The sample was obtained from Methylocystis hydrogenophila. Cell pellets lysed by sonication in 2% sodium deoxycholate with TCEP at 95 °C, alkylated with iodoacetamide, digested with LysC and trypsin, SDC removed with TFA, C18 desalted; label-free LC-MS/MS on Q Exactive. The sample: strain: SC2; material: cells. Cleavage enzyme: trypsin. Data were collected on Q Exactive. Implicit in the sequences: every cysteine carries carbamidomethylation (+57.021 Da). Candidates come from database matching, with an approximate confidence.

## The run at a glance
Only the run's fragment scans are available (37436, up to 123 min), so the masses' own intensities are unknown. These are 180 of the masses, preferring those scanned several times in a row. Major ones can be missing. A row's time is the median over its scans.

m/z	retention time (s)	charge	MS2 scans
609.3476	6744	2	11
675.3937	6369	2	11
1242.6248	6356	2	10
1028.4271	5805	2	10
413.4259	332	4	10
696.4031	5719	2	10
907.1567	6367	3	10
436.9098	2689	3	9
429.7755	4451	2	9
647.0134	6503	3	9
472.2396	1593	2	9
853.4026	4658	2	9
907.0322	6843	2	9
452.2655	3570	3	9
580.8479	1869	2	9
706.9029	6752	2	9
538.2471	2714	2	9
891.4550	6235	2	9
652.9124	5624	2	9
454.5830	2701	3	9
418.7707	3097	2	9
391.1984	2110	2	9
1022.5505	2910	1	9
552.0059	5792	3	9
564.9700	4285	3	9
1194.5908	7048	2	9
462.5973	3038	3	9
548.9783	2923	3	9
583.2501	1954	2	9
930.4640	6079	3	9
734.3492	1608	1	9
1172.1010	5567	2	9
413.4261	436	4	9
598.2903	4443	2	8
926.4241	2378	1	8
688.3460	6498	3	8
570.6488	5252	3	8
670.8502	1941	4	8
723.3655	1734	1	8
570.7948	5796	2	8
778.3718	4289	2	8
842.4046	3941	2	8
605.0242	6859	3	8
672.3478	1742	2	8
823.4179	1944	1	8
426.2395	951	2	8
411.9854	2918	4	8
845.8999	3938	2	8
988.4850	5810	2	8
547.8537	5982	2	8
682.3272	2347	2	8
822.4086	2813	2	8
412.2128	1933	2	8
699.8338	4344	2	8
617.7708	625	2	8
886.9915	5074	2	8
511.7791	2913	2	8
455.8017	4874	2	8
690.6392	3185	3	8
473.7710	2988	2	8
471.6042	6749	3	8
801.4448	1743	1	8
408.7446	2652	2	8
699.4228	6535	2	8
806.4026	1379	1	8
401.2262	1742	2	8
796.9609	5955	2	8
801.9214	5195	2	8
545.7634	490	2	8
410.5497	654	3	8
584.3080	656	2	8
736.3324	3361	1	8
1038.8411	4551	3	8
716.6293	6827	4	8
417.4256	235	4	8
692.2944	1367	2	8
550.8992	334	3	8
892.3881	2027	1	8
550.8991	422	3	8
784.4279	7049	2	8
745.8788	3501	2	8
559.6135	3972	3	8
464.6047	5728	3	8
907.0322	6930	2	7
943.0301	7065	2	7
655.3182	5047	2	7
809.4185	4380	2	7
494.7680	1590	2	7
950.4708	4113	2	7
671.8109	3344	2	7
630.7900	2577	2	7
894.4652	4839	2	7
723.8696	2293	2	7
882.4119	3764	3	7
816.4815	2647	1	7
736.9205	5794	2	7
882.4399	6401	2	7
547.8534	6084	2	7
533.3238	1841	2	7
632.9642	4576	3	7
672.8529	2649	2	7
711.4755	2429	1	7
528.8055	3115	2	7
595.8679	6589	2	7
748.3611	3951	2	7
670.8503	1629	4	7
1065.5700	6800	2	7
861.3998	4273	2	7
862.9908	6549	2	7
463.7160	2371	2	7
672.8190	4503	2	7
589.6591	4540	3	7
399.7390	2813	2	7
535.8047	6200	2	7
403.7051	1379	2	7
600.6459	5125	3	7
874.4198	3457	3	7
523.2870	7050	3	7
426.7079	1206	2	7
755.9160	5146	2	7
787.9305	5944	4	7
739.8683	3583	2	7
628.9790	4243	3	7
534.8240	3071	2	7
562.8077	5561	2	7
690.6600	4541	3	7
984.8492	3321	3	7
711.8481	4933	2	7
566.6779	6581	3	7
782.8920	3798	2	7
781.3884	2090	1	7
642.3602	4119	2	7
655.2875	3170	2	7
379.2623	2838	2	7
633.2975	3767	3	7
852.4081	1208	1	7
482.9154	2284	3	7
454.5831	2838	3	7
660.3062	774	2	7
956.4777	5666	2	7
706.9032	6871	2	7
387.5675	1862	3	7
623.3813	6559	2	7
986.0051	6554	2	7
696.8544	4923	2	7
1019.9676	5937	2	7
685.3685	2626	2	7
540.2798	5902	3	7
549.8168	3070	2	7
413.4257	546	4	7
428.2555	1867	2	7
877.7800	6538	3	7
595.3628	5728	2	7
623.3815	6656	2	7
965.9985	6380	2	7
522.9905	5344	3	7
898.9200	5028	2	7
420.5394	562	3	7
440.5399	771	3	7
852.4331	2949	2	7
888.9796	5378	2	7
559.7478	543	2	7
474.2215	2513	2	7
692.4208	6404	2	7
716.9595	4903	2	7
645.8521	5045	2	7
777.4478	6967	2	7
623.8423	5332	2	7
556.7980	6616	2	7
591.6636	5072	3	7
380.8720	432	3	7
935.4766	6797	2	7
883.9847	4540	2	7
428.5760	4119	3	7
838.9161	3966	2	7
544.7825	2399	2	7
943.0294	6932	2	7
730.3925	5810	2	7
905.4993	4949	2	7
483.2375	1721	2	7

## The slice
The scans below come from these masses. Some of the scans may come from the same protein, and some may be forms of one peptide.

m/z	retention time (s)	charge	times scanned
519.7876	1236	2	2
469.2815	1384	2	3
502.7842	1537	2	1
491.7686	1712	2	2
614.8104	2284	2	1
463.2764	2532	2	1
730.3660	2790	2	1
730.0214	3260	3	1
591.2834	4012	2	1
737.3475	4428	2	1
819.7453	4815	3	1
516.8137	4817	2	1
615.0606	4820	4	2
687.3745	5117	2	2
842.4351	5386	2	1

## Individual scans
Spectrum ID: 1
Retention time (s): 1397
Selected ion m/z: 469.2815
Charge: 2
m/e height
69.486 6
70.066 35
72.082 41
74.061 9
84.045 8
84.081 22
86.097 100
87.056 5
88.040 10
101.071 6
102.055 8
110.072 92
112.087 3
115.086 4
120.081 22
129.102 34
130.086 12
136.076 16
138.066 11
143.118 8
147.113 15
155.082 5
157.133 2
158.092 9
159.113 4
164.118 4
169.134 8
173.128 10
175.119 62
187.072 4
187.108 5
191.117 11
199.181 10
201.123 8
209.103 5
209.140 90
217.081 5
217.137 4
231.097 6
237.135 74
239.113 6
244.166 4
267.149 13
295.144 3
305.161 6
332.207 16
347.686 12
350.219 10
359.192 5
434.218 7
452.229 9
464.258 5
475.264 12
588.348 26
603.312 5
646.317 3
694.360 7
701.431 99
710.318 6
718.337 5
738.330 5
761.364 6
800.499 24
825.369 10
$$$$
Matched peaks: y1 at 175.119, y5 at 475.264, y6 at 588.348, y7 at 701.431, y8 at 800.499, b2 at 237.135, b3 at 350.219, y1-NH3 at 158.092, b3-H2O at 332.207, a2 at 209.140, Imm-V at 72.082, Imm-T at 74.061, Imm-L/I at 86.097, Imm-H at 110.072, Imm-R-NH3 at 112.087
Proposed peptide: HVIIATGAR
Probability correct: 99%

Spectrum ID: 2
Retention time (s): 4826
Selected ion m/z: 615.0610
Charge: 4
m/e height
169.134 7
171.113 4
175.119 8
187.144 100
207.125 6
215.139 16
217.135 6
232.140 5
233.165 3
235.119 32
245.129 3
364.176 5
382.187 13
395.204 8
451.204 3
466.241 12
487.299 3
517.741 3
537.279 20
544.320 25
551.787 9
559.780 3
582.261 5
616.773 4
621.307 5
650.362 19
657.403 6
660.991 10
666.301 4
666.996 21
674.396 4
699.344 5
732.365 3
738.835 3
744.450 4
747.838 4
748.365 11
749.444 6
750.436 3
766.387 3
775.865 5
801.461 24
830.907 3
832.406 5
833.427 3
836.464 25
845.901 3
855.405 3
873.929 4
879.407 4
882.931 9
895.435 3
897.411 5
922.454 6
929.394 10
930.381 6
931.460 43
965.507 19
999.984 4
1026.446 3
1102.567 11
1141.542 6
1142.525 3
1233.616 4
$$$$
Matched peaks: y1 at 175.119, y2 at 232.140, y3 at 395.204, y4 at 466.241, y5 at 537.279, y6 at 650.362, y8 at 836.464, y9 at 965.507, y10 at 1102.567, y10^2 at 551.787, y11 at 1233.616, y14^2 at 775.865, y15^2 at 832.406, y16^2 at 882.931, y17^2 at 931.460, y17^3 at 621.307, y18^2 at 999.984, y18^3 at 666.996, y19^3 at 699.344, y20^3 at 748.365, b2 at 215.139, y16-H2O^2 at 873.929, y17-H2O^2 at 922.454, b15-H2O^2 at 845.901, b16-H2O^2 at 895.435, a2 at 187.144, internal-PH-CO at 207.125, internal-FP-CO at 217.135, internal-PH at 235.119, internal-FP at 245.129, internal-FPH at 382.187
Proposed peptide: TIFPHPTLSETMHESVLAAYGR
Probability correct: 99%

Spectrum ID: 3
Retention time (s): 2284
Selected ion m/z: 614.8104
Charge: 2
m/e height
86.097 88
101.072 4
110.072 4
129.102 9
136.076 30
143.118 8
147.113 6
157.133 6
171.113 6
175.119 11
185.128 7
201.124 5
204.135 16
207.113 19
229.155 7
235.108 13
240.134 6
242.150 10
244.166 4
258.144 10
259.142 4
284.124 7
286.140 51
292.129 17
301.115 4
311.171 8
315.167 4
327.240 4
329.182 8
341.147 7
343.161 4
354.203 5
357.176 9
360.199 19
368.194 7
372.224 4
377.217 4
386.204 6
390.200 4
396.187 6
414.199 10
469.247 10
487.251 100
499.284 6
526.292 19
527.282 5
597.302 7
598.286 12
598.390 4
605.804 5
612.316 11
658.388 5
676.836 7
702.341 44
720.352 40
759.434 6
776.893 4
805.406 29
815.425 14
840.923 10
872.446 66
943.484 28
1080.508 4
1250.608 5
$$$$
Matched peaks: y1 at 147.113, y2 at 204.135, y4 at 390.200, y5 at 487.251, y7 at 702.341, y8 at 815.425, y9 at 872.446, y10 at 943.484, b3 at 286.140, b4 at 357.176, b5 at 414.199, b6 at 527.282, y1-H2O at 129.102, y3-H2O at 315.167, y6-H2O at 597.302, y6-NH3 at 598.286, y7-NH3^2 at 343.161, b5-H2O at 396.187, a3 at 258.144, a4 at 329.182, a5 at 386.204, a6 at 499.284, precursor-H2O^2 at 605.804, internal-GL-CO at 143.118, internal-LA-CO at 157.133, internal-GL at 171.113, internal-LA at 185.128, internal-LS at 201.124, internal-LAG at 242.150, internal-PGE at 284.124, internal-PGEG at 341.147, Imm-L/I at 86.097, Imm-Q at 101.072
Proposed peptide: GDLAGLSQPGEGK
Probability correct: 99%

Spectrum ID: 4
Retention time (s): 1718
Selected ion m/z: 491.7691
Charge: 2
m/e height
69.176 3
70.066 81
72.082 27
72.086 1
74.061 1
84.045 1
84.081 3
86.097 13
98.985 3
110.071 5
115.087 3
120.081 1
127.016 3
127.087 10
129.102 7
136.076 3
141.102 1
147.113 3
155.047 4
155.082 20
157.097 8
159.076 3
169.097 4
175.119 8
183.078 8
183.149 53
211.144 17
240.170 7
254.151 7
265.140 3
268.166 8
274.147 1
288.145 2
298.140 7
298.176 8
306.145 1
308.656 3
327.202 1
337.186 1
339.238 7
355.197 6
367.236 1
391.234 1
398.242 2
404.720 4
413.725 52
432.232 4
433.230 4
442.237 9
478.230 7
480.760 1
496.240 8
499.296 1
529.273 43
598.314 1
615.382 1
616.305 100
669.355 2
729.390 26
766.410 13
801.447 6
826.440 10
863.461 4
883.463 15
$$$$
Matched peaks: y1 at 175.119, y4 at 529.273, y4^2 at 265.140, y5 at 616.305, y5^2 at 308.656, y6 at 729.390, y7 at 826.440, y7^2 at 413.725, y8 at 883.463, y8^2 at 442.237, b2 at 157.097, b3 at 254.151, b4 at 367.236, y7-H2O^2 at 404.720, y8-H2O^2 at 433.230, a2 at 129.102, a4 at 339.238, internal-GP-CO at 127.087, internal-GP at 155.082, internal-PI-CO at 183.149, internal-PI at 211.144, internal-GPI at 268.166, internal-PIS at 298.176, internal-GPIS at 355.197, Imm-P at 70.066, Imm-V at 72.082, Imm-E-H2O at 84.045, Imm-L/I at 86.097
Proposed peptide: VGPISPQER
Probability correct: 99%

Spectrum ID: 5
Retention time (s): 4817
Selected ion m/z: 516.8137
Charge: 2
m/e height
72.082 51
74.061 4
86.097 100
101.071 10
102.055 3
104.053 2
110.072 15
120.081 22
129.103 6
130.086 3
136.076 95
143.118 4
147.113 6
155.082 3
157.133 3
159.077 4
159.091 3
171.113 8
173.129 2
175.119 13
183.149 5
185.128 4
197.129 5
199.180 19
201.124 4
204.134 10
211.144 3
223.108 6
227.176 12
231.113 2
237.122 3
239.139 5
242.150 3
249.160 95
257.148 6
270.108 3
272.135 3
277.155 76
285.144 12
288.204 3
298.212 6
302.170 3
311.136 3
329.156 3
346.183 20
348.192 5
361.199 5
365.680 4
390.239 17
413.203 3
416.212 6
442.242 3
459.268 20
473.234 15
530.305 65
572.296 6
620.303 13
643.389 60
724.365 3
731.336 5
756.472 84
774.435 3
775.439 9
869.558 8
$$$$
Matched peaks: y1 at 175.119, y3 at 346.183, y4 at 459.268, y5 at 530.305, y6 at 643.389, y7 at 756.472, y8 at 869.558, b2 at 277.155, b3 at 390.239, y2-NH3 at 272.135, y3-NH3 at 329.156, y4-NH3 at 442.242, a2 at 249.160, internal-LG-CO at 143.118, internal-LA-CO at 157.133, internal-LG at 171.113, internal-LA at 185.128, internal-LL-CO at 199.180, internal-LL at 227.176, internal-ALG at 242.150, internal-LLA at 298.212, Imm-L/I at 86.097, Imm-Y at 136.076
Proposed peptide: YLLLALGNR
Probability correct: 99%

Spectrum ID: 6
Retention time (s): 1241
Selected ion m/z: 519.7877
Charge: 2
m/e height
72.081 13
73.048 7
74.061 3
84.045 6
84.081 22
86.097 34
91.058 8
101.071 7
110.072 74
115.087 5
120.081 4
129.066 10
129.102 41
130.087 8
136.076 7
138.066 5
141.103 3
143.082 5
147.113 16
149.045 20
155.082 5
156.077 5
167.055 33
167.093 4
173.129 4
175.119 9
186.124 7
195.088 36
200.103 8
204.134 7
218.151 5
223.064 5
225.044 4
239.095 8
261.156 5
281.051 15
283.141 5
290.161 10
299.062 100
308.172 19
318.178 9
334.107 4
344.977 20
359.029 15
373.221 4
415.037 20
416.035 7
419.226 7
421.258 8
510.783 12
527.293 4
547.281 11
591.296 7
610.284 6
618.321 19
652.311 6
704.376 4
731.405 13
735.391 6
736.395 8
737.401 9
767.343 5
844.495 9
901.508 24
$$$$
Matched peaks: y1 at 147.113, y2 at 204.134, y3 at 261.156, y4 at 318.178, y5 at 419.226, y7 at 547.281, y8 at 618.321, y9 at 731.405, y10 at 844.495, y11 at 901.508, b2 at 195.088, b3 at 308.172, b4 at 421.258, y1-H2O at 129.102, y1-NH3 at 130.087, y2-H2O at 186.124, b3-H2O at 290.161, a2 at 167.093, precursor-H2O^2 at 510.783, internal-AGA at 200.103, Imm-T at 74.061, Imm-K-NH3 at 84.081, Imm-L/I at 86.097, Imm-H at 110.072
Proposed peptide: HGLIAGATGGGK
Probability correct: 99%

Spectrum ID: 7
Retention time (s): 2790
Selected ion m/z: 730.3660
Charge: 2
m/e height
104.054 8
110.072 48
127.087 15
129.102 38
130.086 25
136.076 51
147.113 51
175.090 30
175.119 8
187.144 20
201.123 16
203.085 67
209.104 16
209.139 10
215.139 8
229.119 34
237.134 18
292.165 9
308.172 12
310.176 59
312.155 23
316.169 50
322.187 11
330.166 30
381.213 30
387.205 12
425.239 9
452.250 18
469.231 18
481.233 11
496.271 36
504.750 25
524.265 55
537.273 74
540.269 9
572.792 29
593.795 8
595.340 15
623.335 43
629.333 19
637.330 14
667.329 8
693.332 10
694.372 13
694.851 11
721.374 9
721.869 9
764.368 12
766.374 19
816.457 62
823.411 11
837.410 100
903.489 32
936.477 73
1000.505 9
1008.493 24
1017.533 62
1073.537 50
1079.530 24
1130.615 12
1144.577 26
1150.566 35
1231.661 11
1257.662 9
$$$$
Matched peaks: y1 at 147.113, y2 at 310.176, y3 at 381.213, y4 at 452.250, y6 at 637.330, y7 at 766.374, y8 at 837.410, y9 at 936.477, y10 at 1073.537, y10^2 at 537.273, y11 at 1144.577, y11^2 at 572.792, y12 at 1257.662, y12^2 at 629.333, y13^2 at 694.851, b2 at 203.085, b3 at 316.169, b4 at 387.205, b5 at 524.265, b6 at 623.335, b7 at 694.372, b8 at 823.411, b9^2 at 469.231, b10 at 1008.493, b10^2 at 504.750, b11 at 1079.530, b11^2 at 540.269, b12 at 1150.566, y1-H2O at 129.102, y1-NH3 at 130.086, y2-H2O at 292.165, a2 at 175.090, a5 at 496.271, a6 at 595.340, internal-AH at 209.104, internal-HV-CO at 209.139, internal-HV at 237.134, internal-AHV at 308.172, internal-LAH at 322.187, Imm-M at 104.054, Imm-H at 110.072, Imm-Y at 136.076
Proposed peptide: AMLAHVAENAAAYK
Probability correct: 90%

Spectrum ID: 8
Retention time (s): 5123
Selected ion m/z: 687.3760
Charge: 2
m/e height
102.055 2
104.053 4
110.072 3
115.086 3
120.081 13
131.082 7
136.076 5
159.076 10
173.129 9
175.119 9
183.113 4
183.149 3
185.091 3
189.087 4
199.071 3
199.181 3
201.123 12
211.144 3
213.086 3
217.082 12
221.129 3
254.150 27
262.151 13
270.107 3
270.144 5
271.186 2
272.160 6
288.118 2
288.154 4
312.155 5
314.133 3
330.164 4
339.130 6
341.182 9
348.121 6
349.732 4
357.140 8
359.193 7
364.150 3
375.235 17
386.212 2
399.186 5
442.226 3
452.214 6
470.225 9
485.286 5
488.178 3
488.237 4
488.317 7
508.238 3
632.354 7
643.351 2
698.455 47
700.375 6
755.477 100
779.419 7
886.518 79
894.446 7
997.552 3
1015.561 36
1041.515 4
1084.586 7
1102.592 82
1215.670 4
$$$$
Matched peaks: y1 at 175.119, y2 at 262.151, y3 at 375.235, y4 at 488.317, y6 at 698.455, y6^2 at 349.732, y7 at 755.477, y8 at 886.518, y9 at 1015.561, y10 at 1102.592, y11 at 1215.670, b2 at 159.076, b3 at 272.160, b4 at 359.193, b5 at 488.237, y9-H2O at 997.552, y10-H2O at 1084.586, b3-H2O at 254.150, b4-H2O at 341.182, b5-H2O at 470.225, a2 at 131.082, internal-SI-CO at 173.129, internal-SI-H2O at 183.113, internal-PL-CO at 183.149, internal-SE-CO at 189.087, internal-SE-H2O at 199.071, internal-SI at 201.123, internal-PL at 211.144, internal-SE at 217.082, internal-SIS-H2O at 270.144, internal-SIS at 288.154, internal-ISE-H2O at 312.155, internal-ISE at 330.164, internal-SEM at 348.121, Imm-E at 102.055, Imm-M at 104.053
Proposed peptide: ASISEMGPLLLSR
Probability correct: 99%

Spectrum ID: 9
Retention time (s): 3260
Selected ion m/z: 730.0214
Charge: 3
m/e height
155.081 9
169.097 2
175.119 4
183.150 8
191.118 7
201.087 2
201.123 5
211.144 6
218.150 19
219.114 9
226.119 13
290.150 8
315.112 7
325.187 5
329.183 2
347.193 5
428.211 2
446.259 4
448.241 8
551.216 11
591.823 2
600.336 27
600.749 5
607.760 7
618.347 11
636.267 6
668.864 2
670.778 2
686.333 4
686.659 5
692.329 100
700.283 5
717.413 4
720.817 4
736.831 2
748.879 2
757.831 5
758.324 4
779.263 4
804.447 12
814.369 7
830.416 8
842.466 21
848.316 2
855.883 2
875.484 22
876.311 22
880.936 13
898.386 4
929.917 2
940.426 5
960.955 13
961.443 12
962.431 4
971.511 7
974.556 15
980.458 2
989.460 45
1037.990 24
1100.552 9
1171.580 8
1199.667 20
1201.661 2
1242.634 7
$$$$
Matched peaks: y2 at 218.150, y3 at 347.193, y4 at 448.241, y6 at 618.347, y7 at 717.413, y8 at 804.447, y9 at 875.484, y10 at 974.556, y12 at 1199.667, y12^2 at 600.336, y13^2 at 668.864, y14^2 at 748.879, y15^2 at 830.416, y16^2 at 880.936, y17^2 at 960.955, y18^2 at 989.460, y19^2 at 1037.990, y19^3 at 692.329, b2 at 211.144, b10^2 at 607.760, b15^2 at 814.369, y2-NH3 at 201.123, y3-H2O at 329.183, y12-NH3^2 at 591.823, y18-H2O^2 at 980.458, a2 at 183.150, internal-PG at 155.081, internal-EA at 201.087, internal-PQ at 226.119, internal-PGC at 315.112, internal-PQV at 325.187
Proposed peptide: IPGCTYCHPQVASVGLTEAK
Probability correct: 99%

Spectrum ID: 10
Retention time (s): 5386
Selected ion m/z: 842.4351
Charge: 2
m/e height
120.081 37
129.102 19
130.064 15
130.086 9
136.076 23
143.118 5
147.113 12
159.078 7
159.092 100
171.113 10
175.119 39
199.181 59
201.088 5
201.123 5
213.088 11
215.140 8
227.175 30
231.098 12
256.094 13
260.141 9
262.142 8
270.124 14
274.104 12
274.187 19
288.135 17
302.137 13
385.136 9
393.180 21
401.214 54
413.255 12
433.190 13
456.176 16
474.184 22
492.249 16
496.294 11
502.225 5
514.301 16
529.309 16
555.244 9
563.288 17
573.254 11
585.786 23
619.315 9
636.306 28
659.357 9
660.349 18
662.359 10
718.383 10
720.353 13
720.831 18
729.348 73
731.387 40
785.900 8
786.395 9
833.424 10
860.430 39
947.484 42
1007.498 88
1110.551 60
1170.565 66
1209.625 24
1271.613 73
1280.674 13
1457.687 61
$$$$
Matched peaks: y1 at 175.119, y3 at 401.214, y4 at 529.309, y5 at 660.349, y6 at 731.387, y7 at 860.430, y8 at 1007.498, y9 at 1170.565, y9^2 at 585.786, y10 at 1271.613, y10^2 at 636.306, y11 at 1457.687, y11^2 at 729.348, b2 at 227.175, b3 at 413.255, b4 at 514.301, y11-NH3^2 at 720.831, b4-H2O at 496.294, b5-H2O at 659.357, a2 at 199.181, precursor-H2O^2 at 833.424, internal-EA at 201.088, internal-MK at 260.141, internal-WT-H2O at 270.124, internal-WT at 288.135, Imm-F at 120.081, Imm-Y at 136.076, Imm-W at 159.092
Proposed peptide: LIWTYFEAMKPER
Probability correct: 90%

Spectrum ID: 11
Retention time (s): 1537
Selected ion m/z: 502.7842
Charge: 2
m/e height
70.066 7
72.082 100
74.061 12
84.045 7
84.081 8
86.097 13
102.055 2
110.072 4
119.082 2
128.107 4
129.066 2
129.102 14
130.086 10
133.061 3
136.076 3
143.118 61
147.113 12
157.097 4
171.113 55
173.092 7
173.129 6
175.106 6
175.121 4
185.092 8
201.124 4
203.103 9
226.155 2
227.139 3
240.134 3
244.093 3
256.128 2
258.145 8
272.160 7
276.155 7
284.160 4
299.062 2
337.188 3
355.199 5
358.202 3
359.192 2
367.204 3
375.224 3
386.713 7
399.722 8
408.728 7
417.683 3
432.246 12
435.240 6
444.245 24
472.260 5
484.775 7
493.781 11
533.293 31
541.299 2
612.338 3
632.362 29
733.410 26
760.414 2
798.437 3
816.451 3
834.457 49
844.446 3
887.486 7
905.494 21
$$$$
Matched peaks: y1 at 147.113, y2 at 276.155, y3 at 375.224, y4 at 432.246, y5 at 533.293, y6 at 632.362, y7 at 733.410, y7^2 at 367.204, y8 at 834.457, y9 at 905.494, b2 at 171.113, b3 at 272.160, y1-H2O at 129.102, y1-NH3 at 130.086, y2-H2O at 258.145, y8-H2O at 816.451, y8-H2O^2 at 408.728, y9-H2O at 887.486, y9-H2O^2 at 444.245, b4-H2O at 355.199, b7-H2O at 612.338, a2 at 143.118, precursor-H2O^2 at 493.781, internal-GV at 157.097, internal-AT at 173.092, internal-TV-CO at 173.129, internal-TT-CO at 175.106, internal-TT-H2O at 185.092, internal-TV at 201.124, internal-TT at 203.103, internal-TVTG at 359.192, Imm-V at 72.082, Imm-T at 74.061, Imm-E-H2O at 84.045, Imm-K-NH3 at 84.081, Imm-E at 102.055
Proposed peptide: VATTVTGVEK
Probability correct: 99%

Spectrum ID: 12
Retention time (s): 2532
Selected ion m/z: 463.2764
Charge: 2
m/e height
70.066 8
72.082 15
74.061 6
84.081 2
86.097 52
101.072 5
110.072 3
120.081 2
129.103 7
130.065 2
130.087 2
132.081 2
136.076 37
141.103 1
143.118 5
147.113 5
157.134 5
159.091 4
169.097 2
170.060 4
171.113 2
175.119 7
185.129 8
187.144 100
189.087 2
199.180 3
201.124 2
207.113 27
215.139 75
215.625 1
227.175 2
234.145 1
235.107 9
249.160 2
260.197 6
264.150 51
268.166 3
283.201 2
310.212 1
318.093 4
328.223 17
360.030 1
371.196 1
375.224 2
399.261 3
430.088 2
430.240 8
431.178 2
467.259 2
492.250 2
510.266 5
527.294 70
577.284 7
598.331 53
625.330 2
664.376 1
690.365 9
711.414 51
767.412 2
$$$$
Matched peaks: y1 at 175.119, y4 at 430.240, y4^2 at 215.625, y5 at 527.294, y5^2 at 264.150, y6 at 598.331, y7 at 711.414, b2 at 215.139, b3 at 328.223, b4 at 399.261, y4-NH3^2 at 207.113, y5-NH3 at 510.266, b3-H2O at 310.212, a1 at 74.061, a2 at 187.144, internal-AP-CO at 141.103, internal-IA-CO at 157.134, internal-AP at 169.097, internal-IA at 185.129, internal-LI-CO at 199.180, internal-LI at 227.175, Imm-P at 70.066, Imm-L/I at 86.097
Proposed peptide: TLIAPPSAR
Probability correct: 99%

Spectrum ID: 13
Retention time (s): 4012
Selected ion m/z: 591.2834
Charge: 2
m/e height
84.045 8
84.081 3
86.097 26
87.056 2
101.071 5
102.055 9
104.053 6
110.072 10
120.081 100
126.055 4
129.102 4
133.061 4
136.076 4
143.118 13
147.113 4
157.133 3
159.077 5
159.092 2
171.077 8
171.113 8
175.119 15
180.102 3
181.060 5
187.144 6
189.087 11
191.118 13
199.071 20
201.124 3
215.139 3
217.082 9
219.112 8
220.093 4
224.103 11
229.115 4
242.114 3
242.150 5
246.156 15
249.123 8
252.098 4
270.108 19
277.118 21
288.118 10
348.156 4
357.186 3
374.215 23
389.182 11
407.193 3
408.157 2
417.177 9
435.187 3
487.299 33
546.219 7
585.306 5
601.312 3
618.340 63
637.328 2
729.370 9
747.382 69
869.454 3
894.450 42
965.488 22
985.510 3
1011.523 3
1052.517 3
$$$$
Matched peaks: y1 at 175.119, y2 at 246.156, y3 at 374.215, y4 at 487.299, y5 at 618.340, y6 at 747.382, y7 at 894.450, y8 at 965.488, y9 at 1052.517, b2 at 217.082, b3 at 288.118, b4 at 435.187, y3-NH3 at 357.186, y5-NH3 at 601.312, y6-H2O at 729.370, b2-H2O at 199.071, b3-H2O at 270.108, b4-H2O at 417.177, b5-H2O at 546.219, a1 at 102.055, a2 at 189.087, a4 at 407.193, internal-SA at 159.077, internal-AF-CO at 191.118, internal-AF at 219.112, internal-LQ at 242.150, internal-FE-CO at 249.123, internal-FE at 277.118, internal-AFE at 348.156, internal-FEM at 408.157, Imm-E-H2O at 84.045, Imm-L/I at 86.097, Imm-Q at 101.071, Imm-M at 104.053, Imm-F at 120.081
Proposed peptide: ESAFEMLQAR
Probability correct: 99%

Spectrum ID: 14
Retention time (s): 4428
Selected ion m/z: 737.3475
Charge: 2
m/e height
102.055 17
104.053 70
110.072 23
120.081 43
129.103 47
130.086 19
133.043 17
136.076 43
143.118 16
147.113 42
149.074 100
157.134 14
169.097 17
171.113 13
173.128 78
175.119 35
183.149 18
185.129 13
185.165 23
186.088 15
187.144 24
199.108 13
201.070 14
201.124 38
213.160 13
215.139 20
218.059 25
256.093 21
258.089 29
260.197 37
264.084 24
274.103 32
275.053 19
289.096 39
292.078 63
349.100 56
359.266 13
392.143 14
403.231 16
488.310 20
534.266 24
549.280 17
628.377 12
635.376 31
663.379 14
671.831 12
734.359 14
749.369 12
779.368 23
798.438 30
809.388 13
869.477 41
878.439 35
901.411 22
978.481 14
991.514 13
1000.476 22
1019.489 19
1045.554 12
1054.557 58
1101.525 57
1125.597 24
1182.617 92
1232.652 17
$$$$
Matched peaks: none made
Proposed peptide: no confident match

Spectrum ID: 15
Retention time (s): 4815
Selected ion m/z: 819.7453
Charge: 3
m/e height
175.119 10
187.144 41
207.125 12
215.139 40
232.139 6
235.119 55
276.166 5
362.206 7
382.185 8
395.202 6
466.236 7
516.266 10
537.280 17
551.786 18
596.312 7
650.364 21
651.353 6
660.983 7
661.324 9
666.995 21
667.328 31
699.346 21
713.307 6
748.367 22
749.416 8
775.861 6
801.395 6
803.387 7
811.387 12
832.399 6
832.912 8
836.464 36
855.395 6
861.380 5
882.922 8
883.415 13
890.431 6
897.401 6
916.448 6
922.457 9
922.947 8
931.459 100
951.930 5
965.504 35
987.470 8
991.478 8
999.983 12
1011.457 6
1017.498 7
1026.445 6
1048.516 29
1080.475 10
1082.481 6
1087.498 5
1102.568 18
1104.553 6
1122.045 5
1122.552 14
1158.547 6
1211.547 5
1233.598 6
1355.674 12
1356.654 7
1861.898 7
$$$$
The same neutral mass as scan 2, in a different charge state and at about the same time. Shared peaks include scan 2's y11, y14^2, y15^2, y16^2, y17^2, y18^2, y19^3 and y20^3.
Matched peaks: y1 at 175.119, y2 at 232.139, y3 at 395.202, y4 at 466.236, y5 at 537.280, y6 at 650.364, y7 at 749.416, y8 at 836.464, y9 at 965.504, y10 at 1102.568, y10^2 at 551.786, y11 at 1233.598, y14^2 at 775.861, y15^2 at 832.399, y16^2 at 882.922, y17 at 1861.898, y17^2 at 931.459, y18^2 at 999.983, y19^2 at 1048.516, y19^3 at 699.346, y20^2 at 1122.045, y20^3 at 748.367, b2 at 215.139, b3 at 362.206, b5 at 596.312, b12 at 1355.674, b14^2 at 811.387, y17-H2O^2 at 922.457, y17-NH3^2 at 922.947, y18-NH3^2 at 991.478, b20-H2O^2 at 1104.553, a2 at 187.144, internal-PH-CO at 207.125, internal-PH at 235.119, internal-FPH at 382.185, y20^2 13C at 1122.552
Proposed peptide: TIFPHPTLSETMHESVLAAYGR
Probability correct: 99%

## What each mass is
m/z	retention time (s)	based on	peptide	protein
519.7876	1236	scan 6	HGLIAGATGGGK	DUF853 family protein (A0ABX6EMJ0)
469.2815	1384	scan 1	HVIIATGAR	lpdA
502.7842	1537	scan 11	VATTVTGVEK	lpdA
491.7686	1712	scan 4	VGPISPQER	DUF853 family protein (A0ABX6EMJ0)
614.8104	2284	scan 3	GDLAGLSQPGEGK	DUF853 family protein (A0ABX6EMJ0)
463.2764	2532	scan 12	TLIAPPSAR	DUF853 family protein (A0ABX6EMJ0)
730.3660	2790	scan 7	AMLAHVAENAAAYK	DUF853 family protein (A0ABX6EMJ0)
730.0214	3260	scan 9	IPGCTYCHPQVASVGLTEAK	lpdA
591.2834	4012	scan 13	ESAFEMLQAR	DUF853 family protein (A0ABX6EMJ0)
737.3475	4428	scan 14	no label	-
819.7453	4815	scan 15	TIFPHPTLSETMHESVLAAYGR	lpdA
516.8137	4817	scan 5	YLLLALGNR	DUF853 family protein (A0ABX6EMJ0)
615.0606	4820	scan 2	TIFPHPTLSETMHESVLAAYGR	lpdA
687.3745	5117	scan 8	ASISEMGPLLLSR	DUF853 family protein (A0ABX6EMJ0)
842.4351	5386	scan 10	LIWTYFEAMKPER	a variant or close relative of lpdA

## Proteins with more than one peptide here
- Scans 1, 2, 9, 10, 11 and 15: 5 peptides of Dihydrolipoyl dehydrogenase (lpdA, A0A3G8M5E5, Methylocystis rosea) or of its close relatives.
- Scans 3, 4, 5, 6, 7, 8, 12 and 13: 8 peptides of DUF853 family protein (F7D13_04640, A0ABX6EMJ0, Methylocystis rosea). These scans cover residues 17-37, 62-74, 110-122, 156-169, 378-395 and 415-424 of its 495 residues.